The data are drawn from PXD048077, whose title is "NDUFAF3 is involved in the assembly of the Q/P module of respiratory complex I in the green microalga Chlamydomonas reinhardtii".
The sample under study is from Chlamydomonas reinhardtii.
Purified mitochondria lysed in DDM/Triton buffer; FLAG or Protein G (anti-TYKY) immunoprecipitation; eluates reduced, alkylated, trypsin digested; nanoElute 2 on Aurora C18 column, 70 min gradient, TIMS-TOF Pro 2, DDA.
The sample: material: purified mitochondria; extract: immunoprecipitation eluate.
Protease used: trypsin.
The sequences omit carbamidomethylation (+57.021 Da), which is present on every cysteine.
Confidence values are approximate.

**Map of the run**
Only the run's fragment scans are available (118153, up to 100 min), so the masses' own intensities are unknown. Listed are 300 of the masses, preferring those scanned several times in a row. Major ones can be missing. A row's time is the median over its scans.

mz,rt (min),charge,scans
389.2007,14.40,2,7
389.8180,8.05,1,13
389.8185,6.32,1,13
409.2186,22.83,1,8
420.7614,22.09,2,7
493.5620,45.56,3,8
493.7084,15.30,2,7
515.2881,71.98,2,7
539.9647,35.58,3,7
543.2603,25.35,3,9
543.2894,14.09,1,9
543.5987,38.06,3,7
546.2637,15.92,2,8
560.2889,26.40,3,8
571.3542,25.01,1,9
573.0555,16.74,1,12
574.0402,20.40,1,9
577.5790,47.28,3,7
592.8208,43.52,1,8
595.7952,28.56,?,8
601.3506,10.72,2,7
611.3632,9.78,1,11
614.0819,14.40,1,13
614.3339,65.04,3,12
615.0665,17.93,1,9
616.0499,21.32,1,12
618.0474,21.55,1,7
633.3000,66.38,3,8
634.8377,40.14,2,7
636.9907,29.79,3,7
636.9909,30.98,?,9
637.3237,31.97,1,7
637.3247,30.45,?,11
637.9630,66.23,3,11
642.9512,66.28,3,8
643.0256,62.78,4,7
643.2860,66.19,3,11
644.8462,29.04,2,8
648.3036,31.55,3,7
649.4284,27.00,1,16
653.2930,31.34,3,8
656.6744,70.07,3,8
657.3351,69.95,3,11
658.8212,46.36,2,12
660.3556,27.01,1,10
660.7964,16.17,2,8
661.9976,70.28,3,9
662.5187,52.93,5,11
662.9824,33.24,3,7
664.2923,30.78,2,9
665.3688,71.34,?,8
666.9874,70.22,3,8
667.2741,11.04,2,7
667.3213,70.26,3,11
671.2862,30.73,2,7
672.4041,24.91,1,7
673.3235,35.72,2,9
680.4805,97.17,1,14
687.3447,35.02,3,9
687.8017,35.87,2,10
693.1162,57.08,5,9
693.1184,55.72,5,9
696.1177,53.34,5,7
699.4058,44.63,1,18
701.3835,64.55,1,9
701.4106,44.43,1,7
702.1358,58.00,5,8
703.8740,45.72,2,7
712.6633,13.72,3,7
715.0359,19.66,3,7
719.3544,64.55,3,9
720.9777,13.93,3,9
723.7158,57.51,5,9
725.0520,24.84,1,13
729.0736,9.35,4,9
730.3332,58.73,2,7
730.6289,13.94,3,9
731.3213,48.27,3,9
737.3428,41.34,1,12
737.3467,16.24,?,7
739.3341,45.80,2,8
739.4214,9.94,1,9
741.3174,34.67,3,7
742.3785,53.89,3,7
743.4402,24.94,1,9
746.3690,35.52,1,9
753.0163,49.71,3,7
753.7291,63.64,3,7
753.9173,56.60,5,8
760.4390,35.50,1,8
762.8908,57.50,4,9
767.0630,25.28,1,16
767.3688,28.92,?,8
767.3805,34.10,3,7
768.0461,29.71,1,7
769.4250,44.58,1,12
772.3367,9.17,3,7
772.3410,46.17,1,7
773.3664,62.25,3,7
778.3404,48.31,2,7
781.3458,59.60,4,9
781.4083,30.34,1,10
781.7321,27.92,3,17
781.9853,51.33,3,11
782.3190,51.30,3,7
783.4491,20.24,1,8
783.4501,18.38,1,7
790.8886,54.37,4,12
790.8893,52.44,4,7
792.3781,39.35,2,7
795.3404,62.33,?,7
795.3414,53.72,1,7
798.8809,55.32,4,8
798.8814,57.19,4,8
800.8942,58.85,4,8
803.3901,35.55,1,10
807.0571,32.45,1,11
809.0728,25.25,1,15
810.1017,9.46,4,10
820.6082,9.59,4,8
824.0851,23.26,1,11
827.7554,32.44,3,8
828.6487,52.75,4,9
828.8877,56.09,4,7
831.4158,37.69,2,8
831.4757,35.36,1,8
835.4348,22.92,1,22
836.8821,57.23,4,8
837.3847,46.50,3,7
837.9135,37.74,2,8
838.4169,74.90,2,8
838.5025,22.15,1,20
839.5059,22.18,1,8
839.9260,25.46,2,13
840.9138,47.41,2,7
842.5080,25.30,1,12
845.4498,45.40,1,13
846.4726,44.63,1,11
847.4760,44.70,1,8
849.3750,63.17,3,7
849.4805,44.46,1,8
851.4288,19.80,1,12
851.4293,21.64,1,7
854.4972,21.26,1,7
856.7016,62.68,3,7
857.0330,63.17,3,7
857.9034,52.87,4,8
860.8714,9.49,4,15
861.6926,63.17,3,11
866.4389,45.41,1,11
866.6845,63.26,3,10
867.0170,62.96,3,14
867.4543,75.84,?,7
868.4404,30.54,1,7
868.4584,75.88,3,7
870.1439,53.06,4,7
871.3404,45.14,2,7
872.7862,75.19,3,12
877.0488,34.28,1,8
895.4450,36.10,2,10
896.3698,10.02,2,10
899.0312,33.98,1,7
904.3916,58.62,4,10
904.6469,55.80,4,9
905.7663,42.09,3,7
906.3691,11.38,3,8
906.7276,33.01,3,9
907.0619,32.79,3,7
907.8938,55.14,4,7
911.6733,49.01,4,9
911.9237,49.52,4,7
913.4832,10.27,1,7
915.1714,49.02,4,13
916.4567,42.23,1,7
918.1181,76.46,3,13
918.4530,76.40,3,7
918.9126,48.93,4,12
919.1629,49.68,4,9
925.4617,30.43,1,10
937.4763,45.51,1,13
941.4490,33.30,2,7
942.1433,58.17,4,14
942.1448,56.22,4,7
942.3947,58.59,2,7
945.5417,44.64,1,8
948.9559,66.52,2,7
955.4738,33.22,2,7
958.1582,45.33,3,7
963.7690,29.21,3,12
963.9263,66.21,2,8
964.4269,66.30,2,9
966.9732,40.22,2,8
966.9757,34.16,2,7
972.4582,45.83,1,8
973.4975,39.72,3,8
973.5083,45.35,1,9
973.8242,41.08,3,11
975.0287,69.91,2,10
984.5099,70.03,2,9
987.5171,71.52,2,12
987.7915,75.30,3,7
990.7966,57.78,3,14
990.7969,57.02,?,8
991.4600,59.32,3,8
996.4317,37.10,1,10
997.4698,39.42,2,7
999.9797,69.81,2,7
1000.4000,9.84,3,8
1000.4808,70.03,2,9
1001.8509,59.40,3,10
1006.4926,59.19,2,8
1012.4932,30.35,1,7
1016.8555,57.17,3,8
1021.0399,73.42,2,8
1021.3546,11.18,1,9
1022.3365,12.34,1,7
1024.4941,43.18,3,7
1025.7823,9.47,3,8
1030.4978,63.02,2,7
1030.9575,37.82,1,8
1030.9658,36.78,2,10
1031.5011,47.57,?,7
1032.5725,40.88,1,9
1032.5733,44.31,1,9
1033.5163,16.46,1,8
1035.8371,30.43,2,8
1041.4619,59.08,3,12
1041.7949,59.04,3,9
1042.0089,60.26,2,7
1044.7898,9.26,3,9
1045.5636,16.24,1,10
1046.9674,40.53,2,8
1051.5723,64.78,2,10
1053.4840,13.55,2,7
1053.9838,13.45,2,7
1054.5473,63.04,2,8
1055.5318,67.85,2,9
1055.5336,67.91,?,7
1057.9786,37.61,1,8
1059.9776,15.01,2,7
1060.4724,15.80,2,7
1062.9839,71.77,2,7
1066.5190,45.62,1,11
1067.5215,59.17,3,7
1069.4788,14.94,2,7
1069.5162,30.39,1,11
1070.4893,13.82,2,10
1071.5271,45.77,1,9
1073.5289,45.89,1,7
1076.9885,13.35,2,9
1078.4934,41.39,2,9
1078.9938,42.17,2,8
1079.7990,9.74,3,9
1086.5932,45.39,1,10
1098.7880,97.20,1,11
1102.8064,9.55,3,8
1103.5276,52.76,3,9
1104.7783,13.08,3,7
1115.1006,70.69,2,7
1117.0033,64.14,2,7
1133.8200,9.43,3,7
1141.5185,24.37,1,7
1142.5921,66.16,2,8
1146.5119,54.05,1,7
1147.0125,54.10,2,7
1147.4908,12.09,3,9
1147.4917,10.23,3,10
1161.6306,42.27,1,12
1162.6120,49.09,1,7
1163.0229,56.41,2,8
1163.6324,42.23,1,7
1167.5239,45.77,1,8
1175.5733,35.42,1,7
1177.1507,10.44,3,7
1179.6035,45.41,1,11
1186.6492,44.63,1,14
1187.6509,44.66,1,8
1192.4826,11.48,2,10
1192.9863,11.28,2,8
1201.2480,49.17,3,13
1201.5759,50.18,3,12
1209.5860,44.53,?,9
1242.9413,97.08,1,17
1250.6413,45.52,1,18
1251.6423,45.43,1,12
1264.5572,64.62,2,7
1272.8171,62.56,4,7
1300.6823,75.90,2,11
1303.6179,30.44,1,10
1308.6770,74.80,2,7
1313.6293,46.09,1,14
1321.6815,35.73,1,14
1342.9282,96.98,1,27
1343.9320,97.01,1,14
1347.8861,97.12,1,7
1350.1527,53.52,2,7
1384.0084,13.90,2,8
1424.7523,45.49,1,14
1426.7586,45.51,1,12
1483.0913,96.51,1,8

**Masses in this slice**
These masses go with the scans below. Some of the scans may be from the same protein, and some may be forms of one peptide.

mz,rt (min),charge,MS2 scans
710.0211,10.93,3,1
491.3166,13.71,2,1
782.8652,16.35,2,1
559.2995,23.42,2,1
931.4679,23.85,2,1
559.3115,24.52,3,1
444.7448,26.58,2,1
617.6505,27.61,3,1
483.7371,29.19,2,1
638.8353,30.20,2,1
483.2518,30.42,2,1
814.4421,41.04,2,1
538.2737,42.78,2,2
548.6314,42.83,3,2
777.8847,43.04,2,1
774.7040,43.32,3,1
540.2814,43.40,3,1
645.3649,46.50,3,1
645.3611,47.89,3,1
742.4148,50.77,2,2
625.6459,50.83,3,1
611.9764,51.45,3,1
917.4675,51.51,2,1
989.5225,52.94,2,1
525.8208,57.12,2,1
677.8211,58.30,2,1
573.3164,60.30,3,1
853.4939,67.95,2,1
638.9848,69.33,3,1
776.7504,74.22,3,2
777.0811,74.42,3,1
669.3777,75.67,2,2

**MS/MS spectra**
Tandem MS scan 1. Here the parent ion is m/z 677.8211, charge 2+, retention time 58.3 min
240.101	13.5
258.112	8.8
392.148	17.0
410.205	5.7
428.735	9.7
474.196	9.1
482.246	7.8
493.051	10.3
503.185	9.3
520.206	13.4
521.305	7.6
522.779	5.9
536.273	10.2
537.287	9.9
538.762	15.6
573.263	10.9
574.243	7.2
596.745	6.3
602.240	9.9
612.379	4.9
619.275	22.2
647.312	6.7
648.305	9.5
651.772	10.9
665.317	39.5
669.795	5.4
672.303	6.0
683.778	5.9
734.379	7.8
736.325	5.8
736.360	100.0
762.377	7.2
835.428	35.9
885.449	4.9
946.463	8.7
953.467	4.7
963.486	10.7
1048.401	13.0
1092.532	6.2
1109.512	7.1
Matched peaks: b3 at 392.148; y8²⁺ at 482.246; b4-NH3 at 503.185; b4 at 520.206; y4 at 536.273; b5-NH3 at 602.240; b5 at 619.275; y5-H2O at 647.312; y5-NH3 at 648.305; y5 at 665.317; b6-H2O at 672.303; y6 at 736.360; y7 at 835.428; y8-NH3 at 946.463; y8 at 963.486; y9 at 1092.532
Top candidate: DFEQVAEFVDR
Confidence: secure
Alternative assignments: -

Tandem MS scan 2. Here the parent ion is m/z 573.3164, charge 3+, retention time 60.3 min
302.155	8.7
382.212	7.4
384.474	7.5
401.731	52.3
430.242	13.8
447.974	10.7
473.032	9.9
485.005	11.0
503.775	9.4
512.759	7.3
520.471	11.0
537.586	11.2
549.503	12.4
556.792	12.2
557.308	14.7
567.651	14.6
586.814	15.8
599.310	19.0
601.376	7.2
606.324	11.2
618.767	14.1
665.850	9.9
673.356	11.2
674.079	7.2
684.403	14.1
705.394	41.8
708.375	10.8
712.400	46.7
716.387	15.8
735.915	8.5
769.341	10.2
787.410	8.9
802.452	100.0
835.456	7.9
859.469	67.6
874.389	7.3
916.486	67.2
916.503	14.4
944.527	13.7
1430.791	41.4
Matched peaks: internal-GPVQ at 382.212; y7²⁺ at 401.731; b7²⁺ at 430.242; y9²⁺ at 503.775; b5 at 599.310; y5 at 606.324; a6 at 684.403; y6 at 705.394; b6 at 712.400; y7 at 802.452; b7 at 859.469; b8 at 916.486
Top candidate: IAREEIFGPVQSIMK
Confidence: probable
Alternative assignments: -

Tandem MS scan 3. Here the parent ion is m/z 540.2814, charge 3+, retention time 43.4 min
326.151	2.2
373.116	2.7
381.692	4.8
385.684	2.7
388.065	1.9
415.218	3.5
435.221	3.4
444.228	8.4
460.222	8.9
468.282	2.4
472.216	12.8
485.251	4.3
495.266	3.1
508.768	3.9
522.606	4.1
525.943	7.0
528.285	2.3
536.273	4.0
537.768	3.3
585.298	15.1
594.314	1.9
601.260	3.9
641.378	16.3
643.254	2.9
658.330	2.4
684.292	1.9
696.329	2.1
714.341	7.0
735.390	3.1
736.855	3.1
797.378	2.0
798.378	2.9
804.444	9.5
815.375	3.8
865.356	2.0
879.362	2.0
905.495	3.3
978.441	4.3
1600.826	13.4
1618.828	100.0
Matched peaks: b3-NH3 at 326.151; y3 at 415.218; b4 at 472.216; y8-H2O²⁺ at 508.768; b9-NH3²⁺ at 537.768; b5 at 585.298; y5 at 641.378; b6-H2O at 696.329; b6 at 714.341; b12²⁺ at 736.855; b7-H2O at 797.378; b7-NH3 at 798.378; y6 at 804.444; b7 at 815.375; y7 at 905.495; b8 at 978.441; precursor at 1618.828
Top candidate: GREEIETYLLMHK
Confidence: secure
Alternative assignments: -

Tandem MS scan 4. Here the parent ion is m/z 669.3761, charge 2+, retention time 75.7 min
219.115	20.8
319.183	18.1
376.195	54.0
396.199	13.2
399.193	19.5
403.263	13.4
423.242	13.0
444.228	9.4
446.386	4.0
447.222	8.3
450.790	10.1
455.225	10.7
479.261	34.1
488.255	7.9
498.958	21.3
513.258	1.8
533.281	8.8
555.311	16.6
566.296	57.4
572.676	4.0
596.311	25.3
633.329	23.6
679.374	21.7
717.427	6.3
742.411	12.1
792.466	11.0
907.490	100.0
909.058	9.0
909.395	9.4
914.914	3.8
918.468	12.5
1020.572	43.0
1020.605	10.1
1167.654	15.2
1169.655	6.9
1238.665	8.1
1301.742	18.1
Matched peaks: internal-AF at 219.115; internal-AFID at 447.222; y5 at 479.261; y6 at 566.296; y7 at 679.374; y8 at 792.466; y9 at 907.490; y10 at 1020.572; y11 at 1167.654; y12 at 1238.665
Top candidate: VAFIDLLSGAGFK
Confidence: secure
Alternative assignments: -

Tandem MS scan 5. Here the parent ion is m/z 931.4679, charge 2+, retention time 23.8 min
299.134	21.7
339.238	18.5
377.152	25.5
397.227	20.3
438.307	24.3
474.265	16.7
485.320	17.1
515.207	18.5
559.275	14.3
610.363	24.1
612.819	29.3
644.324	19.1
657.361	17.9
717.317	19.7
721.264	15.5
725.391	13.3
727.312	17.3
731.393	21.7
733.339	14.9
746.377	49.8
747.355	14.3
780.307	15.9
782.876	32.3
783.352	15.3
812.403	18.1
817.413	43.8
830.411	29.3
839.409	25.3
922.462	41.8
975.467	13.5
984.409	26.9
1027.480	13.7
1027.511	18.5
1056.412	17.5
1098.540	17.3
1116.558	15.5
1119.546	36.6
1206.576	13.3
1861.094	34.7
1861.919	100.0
Matched peaks: y6 at 474.265; b8-H2O at 725.391; y19²⁺ at 733.339; y10 at 746.377; y20²⁺ at 782.876; b9-H2O at 812.403; y11 at 817.413; b9 at 830.411; y21²⁺ at 839.409; precursor-H2O²⁺ at 922.462; y13 at 975.467; b12-H2O at 1027.511; b13-H2O at 1098.540; b13 at 1116.558; y15 at 1119.546; y16 at 1206.576
Top candidate: LALVSGDSSGSAASGGAAAAGGK
Confidence: probable
Alternative assignments: -

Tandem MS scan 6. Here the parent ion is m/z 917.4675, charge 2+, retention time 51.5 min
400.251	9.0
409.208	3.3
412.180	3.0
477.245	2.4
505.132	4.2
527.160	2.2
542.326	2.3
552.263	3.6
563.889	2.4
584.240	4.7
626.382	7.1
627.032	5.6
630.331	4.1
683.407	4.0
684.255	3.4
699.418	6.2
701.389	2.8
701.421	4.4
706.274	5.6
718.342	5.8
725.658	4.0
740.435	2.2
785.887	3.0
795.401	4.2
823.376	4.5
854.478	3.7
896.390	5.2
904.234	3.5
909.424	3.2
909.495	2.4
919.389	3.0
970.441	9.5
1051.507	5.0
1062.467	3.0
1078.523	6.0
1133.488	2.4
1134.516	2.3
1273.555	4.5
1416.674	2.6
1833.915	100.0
Matched peaks: b4 at 400.251; b7-H2O at 683.407; b7 at 701.421; y6 at 823.376; y7 at 970.441; y8 at 1133.488; y11-H2O at 1416.674; precursor at 1833.915
Top candidate: KISATSIYFEQMPYR
Confidence: probable
Alternative assignments: -

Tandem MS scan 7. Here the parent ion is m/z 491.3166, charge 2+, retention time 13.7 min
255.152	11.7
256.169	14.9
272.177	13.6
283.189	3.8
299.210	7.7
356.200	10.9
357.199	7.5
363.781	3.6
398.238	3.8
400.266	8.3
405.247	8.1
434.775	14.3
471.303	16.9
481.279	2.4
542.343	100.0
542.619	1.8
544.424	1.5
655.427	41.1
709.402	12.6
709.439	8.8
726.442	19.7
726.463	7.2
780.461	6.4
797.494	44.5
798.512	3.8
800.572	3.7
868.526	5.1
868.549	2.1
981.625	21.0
Matched peaks: b3 at 256.169; y2 at 272.177; y3 at 400.266; y9²⁺ at 434.775; y4 at 471.303; y5 at 542.343; y6 at 655.427; y7-NH3 at 709.439; y7 at 726.463; y8-NH3 at 780.461; y8 at 797.494; y9 at 868.526; precursor at 981.625
Top candidate: LAAAIAAKPR
Confidence: secure
Alternative assignments: -

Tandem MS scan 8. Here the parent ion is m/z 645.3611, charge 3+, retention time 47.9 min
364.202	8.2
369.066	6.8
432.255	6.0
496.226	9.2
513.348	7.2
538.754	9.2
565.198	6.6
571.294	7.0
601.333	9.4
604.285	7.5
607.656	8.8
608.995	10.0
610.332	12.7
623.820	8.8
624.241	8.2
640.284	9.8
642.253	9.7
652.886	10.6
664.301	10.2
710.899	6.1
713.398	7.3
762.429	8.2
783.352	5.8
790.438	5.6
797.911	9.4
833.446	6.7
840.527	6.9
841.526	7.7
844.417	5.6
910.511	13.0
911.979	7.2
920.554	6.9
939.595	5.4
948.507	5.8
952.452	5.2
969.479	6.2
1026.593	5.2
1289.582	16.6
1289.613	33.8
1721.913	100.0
Matched peaks: y4 at 513.348; y11²⁺ at 652.886; y7 at 840.527; y8 at 939.595; y16 at 1721.913
Top candidate: LVSGGTDN(+0.98)HIVLVDLRPK
Confidence: uncertain
Alternative assignments: -

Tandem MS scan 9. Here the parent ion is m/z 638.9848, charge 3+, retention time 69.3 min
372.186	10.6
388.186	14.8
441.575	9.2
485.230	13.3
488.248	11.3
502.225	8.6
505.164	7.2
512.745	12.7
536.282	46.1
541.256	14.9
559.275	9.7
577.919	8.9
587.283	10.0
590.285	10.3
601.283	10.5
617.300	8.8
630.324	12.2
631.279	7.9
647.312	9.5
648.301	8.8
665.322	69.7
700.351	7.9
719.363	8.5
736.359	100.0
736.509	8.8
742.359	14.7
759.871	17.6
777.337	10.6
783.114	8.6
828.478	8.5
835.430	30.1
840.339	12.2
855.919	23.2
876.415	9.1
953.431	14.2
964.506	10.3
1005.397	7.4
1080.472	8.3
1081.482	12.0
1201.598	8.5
Compared with scan 1, the neutral mass is about 560.30 Da heavier. Shared peaks include scan 1's y4, y5, y6 and y7.
Matched peaks: y3-NH3 at 372.186; y4 at 536.282; b10²⁺ at 590.285; y5-H2O at 647.312; y5-NH3 at 648.301; y5 at 665.322; y6 at 736.359; y7 at 835.430; y14²⁺ at 855.919
Top candidate: GFVEKDFEQVAEFVDR
Confidence: probable
Alternative assignments: -

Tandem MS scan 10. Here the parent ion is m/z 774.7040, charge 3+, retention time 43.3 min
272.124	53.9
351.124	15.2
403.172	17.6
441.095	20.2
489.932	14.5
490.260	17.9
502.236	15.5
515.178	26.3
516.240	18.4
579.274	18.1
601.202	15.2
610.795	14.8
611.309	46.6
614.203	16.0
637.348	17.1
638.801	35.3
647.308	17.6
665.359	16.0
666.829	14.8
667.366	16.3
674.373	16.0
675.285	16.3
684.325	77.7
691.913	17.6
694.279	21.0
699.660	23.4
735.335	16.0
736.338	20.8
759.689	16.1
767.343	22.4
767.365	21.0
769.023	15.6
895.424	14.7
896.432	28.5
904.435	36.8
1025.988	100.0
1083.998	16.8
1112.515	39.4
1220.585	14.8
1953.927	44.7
Matched peaks: b3 at 272.124; b5 at 516.240; y11²⁺ at 638.801; y5 at 665.359; y18³⁺ at 684.325; y13²⁺ at 767.365; precursor-NH3³⁺ at 769.023; y7 at 895.424; y18²⁺ at 1025.988; y17 at 1953.927
Top candidate: VGDPFSSVEQGPQVDDDQFKK
Confidence: probable
Alternative assignments: -

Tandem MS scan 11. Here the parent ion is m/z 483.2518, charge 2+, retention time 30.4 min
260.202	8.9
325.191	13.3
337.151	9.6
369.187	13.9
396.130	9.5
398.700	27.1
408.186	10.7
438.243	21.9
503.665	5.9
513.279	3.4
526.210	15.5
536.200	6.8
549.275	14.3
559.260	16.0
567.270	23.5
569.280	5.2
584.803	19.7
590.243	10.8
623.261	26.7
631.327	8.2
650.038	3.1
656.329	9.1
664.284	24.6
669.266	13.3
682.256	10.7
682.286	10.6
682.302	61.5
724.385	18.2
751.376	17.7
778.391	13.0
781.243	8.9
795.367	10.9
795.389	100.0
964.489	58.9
Matched peaks: y4 at 438.243; y5-H2O at 549.275; y5 at 567.270; b7 at 656.329; y6-H2O at 664.284; y6 at 682.302; y7 at 795.389
Top candidate: GLLDEAGYK
Confidence: secure
Alternative assignments: -

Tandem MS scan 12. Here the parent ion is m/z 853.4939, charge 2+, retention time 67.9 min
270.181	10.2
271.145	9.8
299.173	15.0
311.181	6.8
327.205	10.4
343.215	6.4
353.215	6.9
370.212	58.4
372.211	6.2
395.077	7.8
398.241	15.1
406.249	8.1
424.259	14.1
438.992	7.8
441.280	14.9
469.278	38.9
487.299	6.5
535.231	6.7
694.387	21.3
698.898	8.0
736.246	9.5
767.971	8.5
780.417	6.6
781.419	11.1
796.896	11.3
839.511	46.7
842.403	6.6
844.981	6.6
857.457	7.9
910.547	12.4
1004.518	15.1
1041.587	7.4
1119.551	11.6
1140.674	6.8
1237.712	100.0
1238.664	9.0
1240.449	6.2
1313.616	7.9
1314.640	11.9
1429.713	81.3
Matched peaks: b4 at 299.173; b5 at 370.212; a6 at 441.280; b6 at 469.278; y4 at 487.299; y8 at 839.511; precursor-NH3²⁺ at 844.981; y9 at 910.547; y10 at 1041.587; y11 at 1140.674; y12 at 1237.712
Top candidate: VAAGAVPVMAPALALAQR
Confidence: probable
Alternative assignments: -
Likely interfering peptide: LYPNVDFYSGLVYR (2+), giving y6 at 694.387; y7 at 857.457; y8 at 1004.518; y9 at 1119.551; y12 at 1429.713

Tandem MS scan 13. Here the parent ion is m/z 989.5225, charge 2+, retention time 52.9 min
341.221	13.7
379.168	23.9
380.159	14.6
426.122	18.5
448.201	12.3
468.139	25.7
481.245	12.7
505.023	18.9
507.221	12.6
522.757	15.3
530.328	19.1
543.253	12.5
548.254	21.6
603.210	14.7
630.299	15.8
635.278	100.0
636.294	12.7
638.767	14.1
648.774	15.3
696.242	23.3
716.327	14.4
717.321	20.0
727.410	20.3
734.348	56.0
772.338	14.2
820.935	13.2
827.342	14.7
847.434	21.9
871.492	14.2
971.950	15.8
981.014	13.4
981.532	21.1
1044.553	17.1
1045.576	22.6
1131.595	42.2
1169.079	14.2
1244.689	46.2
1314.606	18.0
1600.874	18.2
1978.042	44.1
Matched peaks: internal-QVL at 341.221; b3 at 379.168; b4 at 507.221; y6 at 530.328; b5 at 635.278; b6-H2O at 716.327; b6-NH3 at 717.321; y15-H2O²⁺ at 727.410; b6 at 734.348; b7 at 847.434; precursor-NH3²⁺ at 981.014; y12 at 1131.595; y13 at 1244.689
Top candidate: SYQQQVLSN(+0.98)SQALAGALAK
Confidence: uncertain
Alternative assignments: SYQQQVLSNSQ(+0.98)ALAGALAK, outside chance
The fragments leave the site open.

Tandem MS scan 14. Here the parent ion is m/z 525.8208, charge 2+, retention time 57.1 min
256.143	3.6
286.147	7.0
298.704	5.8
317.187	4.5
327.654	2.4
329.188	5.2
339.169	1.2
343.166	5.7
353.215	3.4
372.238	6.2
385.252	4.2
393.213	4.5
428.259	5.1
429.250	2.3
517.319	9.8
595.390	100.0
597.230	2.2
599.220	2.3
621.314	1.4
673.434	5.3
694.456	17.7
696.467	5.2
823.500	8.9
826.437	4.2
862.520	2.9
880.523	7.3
Matched peaks: b4-H2O at 339.169; y3 at 385.252; y5 at 595.390; y6 at 694.456; y7 at 823.500; y8-H2O at 862.520; y8 at 880.523
Top candidate: GLGEVPLPLR
Confidence: secure
Alternative assignments: -

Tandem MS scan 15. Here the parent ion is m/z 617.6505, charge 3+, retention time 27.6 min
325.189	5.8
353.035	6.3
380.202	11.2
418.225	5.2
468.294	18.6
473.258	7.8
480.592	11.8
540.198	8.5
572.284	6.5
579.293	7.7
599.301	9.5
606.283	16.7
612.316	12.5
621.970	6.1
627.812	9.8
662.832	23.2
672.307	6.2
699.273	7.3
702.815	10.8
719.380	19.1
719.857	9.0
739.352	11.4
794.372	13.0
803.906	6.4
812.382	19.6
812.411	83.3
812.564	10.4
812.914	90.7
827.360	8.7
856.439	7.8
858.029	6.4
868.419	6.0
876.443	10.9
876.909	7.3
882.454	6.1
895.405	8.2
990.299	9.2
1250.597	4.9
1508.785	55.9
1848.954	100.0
Matched peaks: y4 at 468.294; b11²⁺ at 599.301; b12²⁺ at 627.812; y12²⁺ at 662.832; y13²⁺ at 719.380; y15-NH3²⁺ at 803.906; y15²⁺ at 812.411; y15²⁺ 13C at 812.914; y16²⁺ at 876.443; y14 at 1508.785
Top candidate: VQDAIADAEQRGEHALK
Confidence: secure
Alternative assignments: -

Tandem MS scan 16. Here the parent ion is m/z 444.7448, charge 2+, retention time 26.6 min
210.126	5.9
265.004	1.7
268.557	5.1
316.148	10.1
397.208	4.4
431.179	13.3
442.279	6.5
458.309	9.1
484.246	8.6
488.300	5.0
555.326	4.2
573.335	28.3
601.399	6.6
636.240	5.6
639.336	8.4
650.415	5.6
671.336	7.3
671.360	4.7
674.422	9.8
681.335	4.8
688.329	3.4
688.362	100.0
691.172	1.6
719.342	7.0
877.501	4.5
Matched peaks: b3 at 316.148; b4 at 431.179; y4 at 458.309; y5-H2O at 555.326; y5 at 573.335; y6-NH3 at 671.336; y6 at 688.362
Top candidate: SLDDVIAR
Confidence: probable
Alternative assignments: -

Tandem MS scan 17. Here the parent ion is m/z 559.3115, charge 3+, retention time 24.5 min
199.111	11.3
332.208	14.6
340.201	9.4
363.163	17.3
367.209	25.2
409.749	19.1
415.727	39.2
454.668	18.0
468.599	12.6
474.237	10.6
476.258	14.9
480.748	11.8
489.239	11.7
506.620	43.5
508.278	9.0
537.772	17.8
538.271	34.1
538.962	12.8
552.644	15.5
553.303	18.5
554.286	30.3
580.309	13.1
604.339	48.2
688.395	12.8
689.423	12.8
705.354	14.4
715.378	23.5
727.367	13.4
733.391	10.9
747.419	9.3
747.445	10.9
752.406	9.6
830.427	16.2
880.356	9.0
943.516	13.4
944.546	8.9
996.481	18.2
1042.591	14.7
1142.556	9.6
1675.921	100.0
Matched peaks: b7²⁺ at 367.209; y7²⁺ at 415.727; internal-PQHI at 476.258; y13³⁺ at 506.620; precursor-H2O³⁺ at 553.303; b11²⁺ at 580.309; y5 at 604.339; b7-H2O at 715.378; b7 at 733.391; y7 at 830.427; y8 at 943.516; y9 at 1042.591
Top candidate: ASPQHIVLPESVDKR
Confidence: probable
Alternative assignments: -

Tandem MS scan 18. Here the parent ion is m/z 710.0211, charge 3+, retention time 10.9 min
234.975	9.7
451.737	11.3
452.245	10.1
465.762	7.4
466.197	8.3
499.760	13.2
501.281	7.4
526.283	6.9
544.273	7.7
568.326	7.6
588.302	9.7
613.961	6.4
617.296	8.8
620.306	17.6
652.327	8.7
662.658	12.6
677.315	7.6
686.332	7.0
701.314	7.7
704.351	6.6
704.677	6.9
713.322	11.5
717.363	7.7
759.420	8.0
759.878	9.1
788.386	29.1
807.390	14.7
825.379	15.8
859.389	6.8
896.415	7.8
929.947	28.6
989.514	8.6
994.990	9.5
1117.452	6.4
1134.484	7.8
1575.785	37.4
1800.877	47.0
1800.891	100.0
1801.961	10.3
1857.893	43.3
Matched peaks: y9²⁺ at 451.737; y12²⁺ at 588.302; y14²⁺ at 652.327; y24³⁺ at 662.658; y25³⁺ at 686.332; precursor-NH3³⁺ at 704.351; y17²⁺ at 759.878; y18²⁺ at 788.386; b12 at 825.379; b13 at 896.415; y10 at 989.514; y18 at 1575.785; y21 at 1800.877; y22 at 1857.893
Top candidate: AAGAGPGAGSGAAGSVSGSSDGKPVR
Confidence: probable
Alternative assignments: -

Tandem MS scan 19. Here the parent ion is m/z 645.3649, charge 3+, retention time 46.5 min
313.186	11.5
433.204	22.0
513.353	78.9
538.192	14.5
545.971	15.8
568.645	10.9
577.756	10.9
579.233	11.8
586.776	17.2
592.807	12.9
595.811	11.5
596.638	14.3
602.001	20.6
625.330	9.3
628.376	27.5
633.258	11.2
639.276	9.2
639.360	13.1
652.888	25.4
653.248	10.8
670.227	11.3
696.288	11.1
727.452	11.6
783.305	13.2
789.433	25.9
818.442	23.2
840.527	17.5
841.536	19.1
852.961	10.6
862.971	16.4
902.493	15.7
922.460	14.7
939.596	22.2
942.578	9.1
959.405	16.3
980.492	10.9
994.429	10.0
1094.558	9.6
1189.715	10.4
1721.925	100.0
Matched peaks: y4 at 513.353; b12-NH3²⁺ at 595.811; y5 at 628.376; precursor-H2O³⁺ at 639.360; y11²⁺ at 652.888; y6 at 727.452; y14²⁺ at 789.433; y7 at 840.527; y16-NH3²⁺ at 852.961; y17-NH3²⁺ at 902.493; y8 at 939.596; b11 at 1094.558; y16 at 1721.925
Top candidate: LVSGGTDN(+0.98)HIVLVDLRPK
Confidence: probable
Alternative assignments: -

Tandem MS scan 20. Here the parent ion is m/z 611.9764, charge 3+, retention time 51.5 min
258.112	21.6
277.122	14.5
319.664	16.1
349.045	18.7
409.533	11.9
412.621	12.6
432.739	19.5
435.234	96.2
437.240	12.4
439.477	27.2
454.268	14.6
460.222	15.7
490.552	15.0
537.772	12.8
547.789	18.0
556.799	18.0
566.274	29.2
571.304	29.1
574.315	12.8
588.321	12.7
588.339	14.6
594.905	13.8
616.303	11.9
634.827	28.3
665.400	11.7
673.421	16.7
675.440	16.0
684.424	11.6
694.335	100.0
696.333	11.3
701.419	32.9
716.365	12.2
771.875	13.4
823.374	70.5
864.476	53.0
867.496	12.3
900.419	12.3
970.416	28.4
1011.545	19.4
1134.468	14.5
Matched peaks: b8²⁺ at 432.739; y3 at 435.234; y4 at 566.274; b6-NH3 at 571.304; b6 at 588.339; b11²⁺ at 634.827; a7 at 673.421; y5 at 694.335; b7 at 701.419; y6 at 823.374; b8 at 864.476; b9 at 1011.545
Top candidate: KISATSIYFEQMPYR
Confidence: secure
Alternative assignments: -

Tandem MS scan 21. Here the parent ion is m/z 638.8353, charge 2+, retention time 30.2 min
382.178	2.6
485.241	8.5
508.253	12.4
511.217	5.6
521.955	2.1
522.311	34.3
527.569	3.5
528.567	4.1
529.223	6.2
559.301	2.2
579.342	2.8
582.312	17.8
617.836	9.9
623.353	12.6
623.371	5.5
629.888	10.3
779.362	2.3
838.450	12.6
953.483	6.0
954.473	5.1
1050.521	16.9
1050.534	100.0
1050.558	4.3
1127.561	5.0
Matched peaks: y4 at 522.311; internal-PDSQT at 529.223; y10²⁺ at 582.312; y5 at 623.371; y7 at 838.450; y8 at 953.483; y9 at 1050.534
Top candidate: (+42.01)-ALPDSQTPHLR
Confidence: secure
Alternative assignments: -

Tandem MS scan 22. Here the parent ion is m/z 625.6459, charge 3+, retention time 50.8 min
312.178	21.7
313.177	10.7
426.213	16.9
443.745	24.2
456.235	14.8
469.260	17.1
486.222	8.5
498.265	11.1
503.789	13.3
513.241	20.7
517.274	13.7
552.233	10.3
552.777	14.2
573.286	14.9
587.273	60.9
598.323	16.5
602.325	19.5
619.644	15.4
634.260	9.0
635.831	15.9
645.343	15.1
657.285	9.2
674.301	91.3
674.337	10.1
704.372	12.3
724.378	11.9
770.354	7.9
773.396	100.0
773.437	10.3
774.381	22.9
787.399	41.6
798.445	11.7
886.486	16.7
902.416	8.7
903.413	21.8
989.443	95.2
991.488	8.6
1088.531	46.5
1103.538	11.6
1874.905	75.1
Matched peaks: y2 at 312.178; b4 at 426.213; b8²⁺ at 443.745; y4 at 456.235; y9-H2O²⁺ at 486.222; b5 at 513.241; y5 at 587.273; precursor-H2O³⁺ at 619.644; b12-H2O²⁺ at 635.831; y6-NH3 at 657.285; y6 at 674.301; y7-NH3 at 770.354; b7 at 773.396; y7 at 787.399; b8 at 886.486; y8 at 902.416; y9 at 989.443; b10 at 1088.531
Top candidate: GRPDSLFLSDISMSGHR
Confidence: secure
Alternative assignments: -

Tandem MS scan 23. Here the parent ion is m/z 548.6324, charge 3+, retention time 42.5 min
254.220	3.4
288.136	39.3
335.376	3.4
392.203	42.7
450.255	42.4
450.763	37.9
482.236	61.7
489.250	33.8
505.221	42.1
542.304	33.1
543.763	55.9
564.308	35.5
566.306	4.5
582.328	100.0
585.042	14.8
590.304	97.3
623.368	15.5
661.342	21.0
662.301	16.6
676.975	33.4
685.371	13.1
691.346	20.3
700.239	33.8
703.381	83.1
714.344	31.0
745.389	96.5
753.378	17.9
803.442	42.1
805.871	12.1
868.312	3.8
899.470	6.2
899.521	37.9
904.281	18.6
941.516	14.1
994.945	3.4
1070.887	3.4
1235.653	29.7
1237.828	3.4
Matched peaks: y3 at 392.203; y8²⁺ at 450.255; y4 at 489.250; b6-H2O at 564.308; b6 at 582.328; y5 at 590.304; y6-H2O at 685.371; y6 at 703.381; b7 at 745.389; b9 at 941.516; b12-NH3 at 1235.653
Top candidate: KAPGVEYPVLTPNMK
Confidence: probable
Alternative assignments: -

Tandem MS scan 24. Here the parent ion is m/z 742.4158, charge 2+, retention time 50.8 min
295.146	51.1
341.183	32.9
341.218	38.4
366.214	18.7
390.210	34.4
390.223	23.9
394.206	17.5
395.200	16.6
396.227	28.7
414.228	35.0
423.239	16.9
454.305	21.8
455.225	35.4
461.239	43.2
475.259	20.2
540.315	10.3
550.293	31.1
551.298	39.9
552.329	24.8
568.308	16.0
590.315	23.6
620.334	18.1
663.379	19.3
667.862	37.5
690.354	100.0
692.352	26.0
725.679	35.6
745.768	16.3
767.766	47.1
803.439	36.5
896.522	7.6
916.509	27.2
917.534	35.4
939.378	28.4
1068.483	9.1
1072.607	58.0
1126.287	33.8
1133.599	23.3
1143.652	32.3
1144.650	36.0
Matched peaks: b4 at 341.183; internal-AGVL at 341.218; y4 at 390.210; b5-H2O at 394.206; a7 at 540.315; b7-H2O at 550.293; b7 at 568.308; b8-H2O at 663.379; y7 at 690.354; y8 at 803.439; y9 at 916.509; y11 at 1072.607; y12 at 1143.652; y12 13C at 1144.650
Top candidate: GPSVAGVLLTQAGASR
Confidence: probable
Alternative assignments: -

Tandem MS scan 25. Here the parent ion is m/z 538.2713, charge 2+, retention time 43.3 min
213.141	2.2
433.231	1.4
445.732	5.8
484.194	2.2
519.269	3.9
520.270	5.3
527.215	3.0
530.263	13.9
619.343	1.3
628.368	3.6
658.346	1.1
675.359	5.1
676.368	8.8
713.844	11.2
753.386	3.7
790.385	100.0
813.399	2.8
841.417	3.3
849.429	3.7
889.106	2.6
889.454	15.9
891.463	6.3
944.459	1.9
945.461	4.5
Matched peaks: y4 at 519.269; y6 at 675.359; y7 at 790.385; y8 at 889.454
Top candidate: WVDGVSWAR
Confidence: secure
Alternative assignments: -

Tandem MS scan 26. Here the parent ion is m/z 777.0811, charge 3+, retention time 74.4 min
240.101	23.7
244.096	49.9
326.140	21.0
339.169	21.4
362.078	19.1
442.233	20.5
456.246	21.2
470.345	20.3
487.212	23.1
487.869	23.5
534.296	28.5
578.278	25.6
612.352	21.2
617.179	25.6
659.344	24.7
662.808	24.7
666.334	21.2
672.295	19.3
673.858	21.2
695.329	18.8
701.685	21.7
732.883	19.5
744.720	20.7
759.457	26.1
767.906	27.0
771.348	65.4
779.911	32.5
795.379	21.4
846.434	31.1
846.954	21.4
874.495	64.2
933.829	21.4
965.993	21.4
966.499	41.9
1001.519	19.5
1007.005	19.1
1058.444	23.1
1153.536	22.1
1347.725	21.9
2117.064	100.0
Matched peaks: b5 at 456.246; y11²⁺ at 673.858; y6 at 759.457; y7 at 874.495; y17²⁺ at 965.993; y17²⁺ 13C at 966.499; y18²⁺ at 1001.519; y19 at 2117.064
Top candidate: VLN(+0.98)AGLAEVDPDLFDIIEKEK
Confidence: favoured
Alternative assignments: VLNAGLAEVDPDLFDIIEKEK picked at isotope +1, outside chance
A deamidated peptide is hard to tell from a heavier isotope of the unmodified one.

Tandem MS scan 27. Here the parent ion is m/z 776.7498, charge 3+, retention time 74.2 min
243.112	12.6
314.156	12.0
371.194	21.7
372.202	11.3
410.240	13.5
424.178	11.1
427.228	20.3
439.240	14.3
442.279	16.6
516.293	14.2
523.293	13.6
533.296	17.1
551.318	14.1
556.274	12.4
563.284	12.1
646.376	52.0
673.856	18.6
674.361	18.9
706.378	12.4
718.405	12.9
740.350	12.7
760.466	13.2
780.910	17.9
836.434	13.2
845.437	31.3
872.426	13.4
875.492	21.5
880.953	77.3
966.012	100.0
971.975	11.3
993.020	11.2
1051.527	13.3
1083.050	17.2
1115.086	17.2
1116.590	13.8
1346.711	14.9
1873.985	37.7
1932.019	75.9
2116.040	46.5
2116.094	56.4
Matched peaks: internal-GLAE at 371.194; y4 at 533.296; b6-NH3 at 551.318; y5 at 646.376; y11²⁺ at 673.856; y11²⁺ 13C at 674.361; y13²⁺ at 780.910; y14-H2O²⁺ at 836.434; y14²⁺ at 845.437; y15-NH3²⁺ at 872.426; y15²⁺ at 880.953; y17²⁺ at 966.012; y18-NH3²⁺ at 993.020; b20-NH3²⁺ at 1083.050; y20²⁺ at 1115.086; y11 at 1346.711; y16 at 1873.985; y19 at 2116.094
Top candidate: VLNAGLAEVDPDLFDIIEKEK
Confidence: secure
Alternative assignments: -

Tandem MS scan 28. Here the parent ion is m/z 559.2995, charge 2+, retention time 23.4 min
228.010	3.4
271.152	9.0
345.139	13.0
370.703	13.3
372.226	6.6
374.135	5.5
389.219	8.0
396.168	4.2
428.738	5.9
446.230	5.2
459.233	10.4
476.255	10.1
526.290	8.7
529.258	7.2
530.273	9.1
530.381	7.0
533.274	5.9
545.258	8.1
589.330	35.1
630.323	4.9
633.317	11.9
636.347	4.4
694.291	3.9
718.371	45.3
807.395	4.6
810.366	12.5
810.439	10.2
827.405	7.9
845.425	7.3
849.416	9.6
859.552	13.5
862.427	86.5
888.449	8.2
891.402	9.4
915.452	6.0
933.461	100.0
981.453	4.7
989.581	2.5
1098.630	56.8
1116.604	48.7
Matched peaks: internal-AGSE at 345.139; y3 at 389.219; b6 at 529.258; y5 at 589.330; y6 at 718.371; b9-H2O at 810.439; y8 at 862.427; y9-H2O at 915.452; y9 at 933.461
Top candidate: ALAGSELSVDR
Confidence: secure
Alternative assignments: -

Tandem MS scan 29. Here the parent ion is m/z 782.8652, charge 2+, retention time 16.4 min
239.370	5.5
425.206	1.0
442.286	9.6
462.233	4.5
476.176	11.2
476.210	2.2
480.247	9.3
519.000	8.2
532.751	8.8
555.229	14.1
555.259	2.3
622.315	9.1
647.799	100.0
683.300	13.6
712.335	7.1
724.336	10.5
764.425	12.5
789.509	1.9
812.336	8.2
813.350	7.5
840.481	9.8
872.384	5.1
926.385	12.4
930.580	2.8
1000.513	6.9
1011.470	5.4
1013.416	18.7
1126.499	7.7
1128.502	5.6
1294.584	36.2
Matched peaks: b7-NH3 at 622.315; y11²⁺ at 647.799; y5 at 683.300; y6 at 812.336; y7 at 926.385; b10 at 1011.470; y8 at 1013.416; y9 at 1126.499; y11 at 1294.584
Top candidate: AAQPALSNEEEYSR
Confidence: secure
Alternative assignments: -

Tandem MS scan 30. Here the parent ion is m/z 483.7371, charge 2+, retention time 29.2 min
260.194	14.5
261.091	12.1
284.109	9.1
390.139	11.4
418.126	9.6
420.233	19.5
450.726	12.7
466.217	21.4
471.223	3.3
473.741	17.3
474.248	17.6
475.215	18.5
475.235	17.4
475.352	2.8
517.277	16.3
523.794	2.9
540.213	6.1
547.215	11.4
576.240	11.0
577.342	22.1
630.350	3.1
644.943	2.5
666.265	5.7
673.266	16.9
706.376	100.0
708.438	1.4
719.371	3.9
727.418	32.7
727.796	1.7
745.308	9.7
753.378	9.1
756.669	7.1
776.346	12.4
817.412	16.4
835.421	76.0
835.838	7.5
Matched peaks: y2 at 260.194; b2 at 261.091; b3 at 390.139; precursor-NH3²⁺ at 475.215; y5 at 577.342; y6 at 706.376; y7-H2O at 817.412; y7 at 835.421
Top candidate: MEEMVSLK
Confidence: probable
Alternative assignments: -

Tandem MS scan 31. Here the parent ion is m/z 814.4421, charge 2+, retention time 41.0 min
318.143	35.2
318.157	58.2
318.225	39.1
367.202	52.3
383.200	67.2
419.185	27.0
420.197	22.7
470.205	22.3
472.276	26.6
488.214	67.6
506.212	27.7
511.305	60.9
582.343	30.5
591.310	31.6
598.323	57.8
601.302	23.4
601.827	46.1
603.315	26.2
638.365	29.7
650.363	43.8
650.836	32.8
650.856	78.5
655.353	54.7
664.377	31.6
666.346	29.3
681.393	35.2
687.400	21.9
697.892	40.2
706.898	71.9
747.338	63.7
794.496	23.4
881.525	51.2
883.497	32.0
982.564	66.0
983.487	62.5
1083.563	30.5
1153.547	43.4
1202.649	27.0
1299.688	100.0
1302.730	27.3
Matched peaks: internal-PGY at 318.143; y5 at 511.305; y6 at 582.343; y12²⁺ at 601.827; y13²⁺ at 650.363; y7-NH3 at 664.377; y7 at 681.393; y14-H2O²⁺ at 697.892; y14²⁺ at 706.898; y8 at 794.496; y9 at 881.525; y10 at 982.564; y12 at 1202.649; y13 at 1299.688
Top candidate: SQLPGYTSIVAGHVAK
Confidence: secure
Alternative assignments: -

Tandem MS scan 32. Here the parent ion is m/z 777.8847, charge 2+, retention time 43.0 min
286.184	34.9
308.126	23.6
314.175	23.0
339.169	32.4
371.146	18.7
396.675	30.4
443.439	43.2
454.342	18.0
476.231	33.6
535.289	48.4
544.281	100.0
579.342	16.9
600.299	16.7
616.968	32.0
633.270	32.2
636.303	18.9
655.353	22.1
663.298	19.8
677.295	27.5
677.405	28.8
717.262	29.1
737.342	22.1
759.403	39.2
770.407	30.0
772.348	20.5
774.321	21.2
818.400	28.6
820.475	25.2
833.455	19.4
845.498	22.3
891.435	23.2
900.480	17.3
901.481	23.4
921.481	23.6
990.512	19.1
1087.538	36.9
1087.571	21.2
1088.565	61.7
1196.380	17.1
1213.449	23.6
Matched peaks: b4 at 339.169; y9²⁺ at 544.281; y10-NH3²⁺ at 600.299; b7 at 636.303; y5 at 655.353; internal-PATYTE at 663.298; b8 at 737.342; y6 at 818.400; y8 at 990.512; y9 at 1087.538
Top candidate: GN(-17.03)ALEPATYTEHLR
Confidence: outside chance
Alternative assignments: -

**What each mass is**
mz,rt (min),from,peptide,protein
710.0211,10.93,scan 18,AAGAGPGAGSGAAGSVSGSSDGKPVR,"Selenide, water dikinase (A0A2K3CZ09)"
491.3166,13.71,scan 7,LAAAIAAKPR,Uncharacterized protein (A0A2K3DC00)
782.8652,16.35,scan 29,AAQPALSNEEEYSR,shmt
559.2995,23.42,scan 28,ALAGSELSVDR,Phosphate acetyltransferase (A0A2K3CNT9)
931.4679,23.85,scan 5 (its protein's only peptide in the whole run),LALVSGDSSGSAASGGAAAAGGK,Uncharacterized protein (A0A2K3D6M4) (rests on one peptide)
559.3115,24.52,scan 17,ASPQHIVLPESVDKR,Phosphate acetyltransferase (A0A2K3CNT9)
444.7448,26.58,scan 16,SLDDVIAR,Aldehyde dehydrogenase domain-containing protein (A0A2K3D399)
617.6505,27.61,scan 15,VQDAIADAEQRGEHALK,-
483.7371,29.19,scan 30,MEEMVSLK,NADH:ubiquinone oxidoreductase B14 subunit (Q6UKY9)
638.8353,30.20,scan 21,(+42.01)-ALPDSQTPHLR,Uncharacterized protein (A0A2K3DC00)
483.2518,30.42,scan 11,GLLDEAGYK,"Selenide, water dikinase (A0A2K3CZ09)"
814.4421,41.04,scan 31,SQLPGYTSIVAGHVAK,Uncharacterized protein (A0A2K3DC00)
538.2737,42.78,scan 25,WVDGVSWAR,NAD-dependent epimerase/dehydratase domain-containing protein (A0A2K3DZJ9)
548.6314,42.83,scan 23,KAPGVEYPVLTPNMK,hydroxymethylglutaryl-CoA lyase (A0A2K3D1S8)
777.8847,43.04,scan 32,GN(-17.03)ALEPATYTEHLR (only a guess),"NAD-dependent epimerase/dehydratase domain-containing protein (A0A2K3DZJ9), if the peptide is right"
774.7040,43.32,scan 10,VGDPFSSVEQGPQVDDDQFKK,Aldehyde dehydrogenase domain-containing protein (A0A2K3D399)
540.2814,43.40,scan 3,GREEIETYLLMHK,NADH:ubiquinone oxidoreductase B14 subunit (Q6UKY9)
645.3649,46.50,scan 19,LVSGGTDN(+0.98)HIVLVDLRPK,shmt
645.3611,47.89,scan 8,LVSGGTDN(+0.98)HIVLVDLRPK (uncertain),"shmt, if the peptide is right"
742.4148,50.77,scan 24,GPSVAGVLLTQAGASR,Phosphate acetyltransferase (A0A2K3CNT9)
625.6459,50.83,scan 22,GRPDSLFLSDISMSGHR,Phosphate acetyltransferase (A0A2K3CNT9)
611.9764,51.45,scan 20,KISATSIYFEQMPYR,shmt
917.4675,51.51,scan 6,KISATSIYFEQMPYR,shmt
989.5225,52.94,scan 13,SYQQQVLSN(+0.98)SQALAGALAK (site uncertain),shmt
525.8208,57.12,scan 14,GLGEVPLPLR,Small ribosomal subunit protein uS3 C-terminal domain-containing protein (A0A2K3D7R0)
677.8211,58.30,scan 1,DFEQVAEFVDR,shmt
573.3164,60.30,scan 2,IAREEIFGPVQSIMK,Aldehyde dehydrogenase domain-containing protein (A0A2K3D399)
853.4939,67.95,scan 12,VAAGAVPVMAPALALAQR,"Selenide, water dikinase (A0A2K3CZ09)"
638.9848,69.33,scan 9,GFVEKDFEQVAEFVDR,shmt
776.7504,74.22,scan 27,VLNAGLAEVDPDLFDIIEKEK,shmt
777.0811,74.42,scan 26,VLN(+0.98)AGLAEVDPDLFDIIEKEK (uncertain),shmt
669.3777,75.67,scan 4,VAFIDLLSGAGFK,hydroxymethylglutaryl-CoA lyase (A0A2K3D1S8)

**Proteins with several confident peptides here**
- Scans 1, 6, 9, 13, 19, 20, 26, 27 and 29: 7 peptides of Serine hydroxymethyltransferase (shmt, Q8W4V3). These scans cover residues 28-41, 56-76, 194-208, 361-379, 384-401 and 447-462 of its 520 residues. Scan 8 may belong here too.
- Scans 2, 10 and 16: 3 peptides of Aldehyde dehydrogenase domain-containing protein (CHLRE_12g500150v5, A0A2K3D399). These scans cover residues 365-385, 428-442 and 445-452 of its 534 residues.
- Scans 3 and 30: 2 peptides of NADH:ubiquinone oxidoreductase B14 subunit (CHLRE_12g555250v5, Q6UKY9). These scans cover residues 44-51 and 80-92 of its 138 residues.
- Scans 4 and 23: 2 peptides of hydroxymethylglutaryl-CoA lyase (CHLRE_12g485550v5, A0A2K3D1S8). These scans cover residues 71-83 and 111-125 of its 362 residues.
- Scans 7, 21 and 31: 3 peptides of Uncharacterized protein (CHLRE_10g463150v5, A0A2K3DC00). These scans cover residues 2-28 and 299-308 of its 381 residues.
- Scans 11, 12 and 18: 3 peptides of Selenide, water dikinase (CHLRE_13g562501v5, A0A2K3CZ09). These scans cover residues 78-103, 288-296 and 346-363 of its 450 residues.
- Scans 17, 22, 24 and 28: 4 peptides of Phosphate acetyltransferase (CHLRE_17g699000v5, A0A2K3CNT9). These scans cover residues 62-78, 106-116, 351-366 and 488-502 of its 816 residues.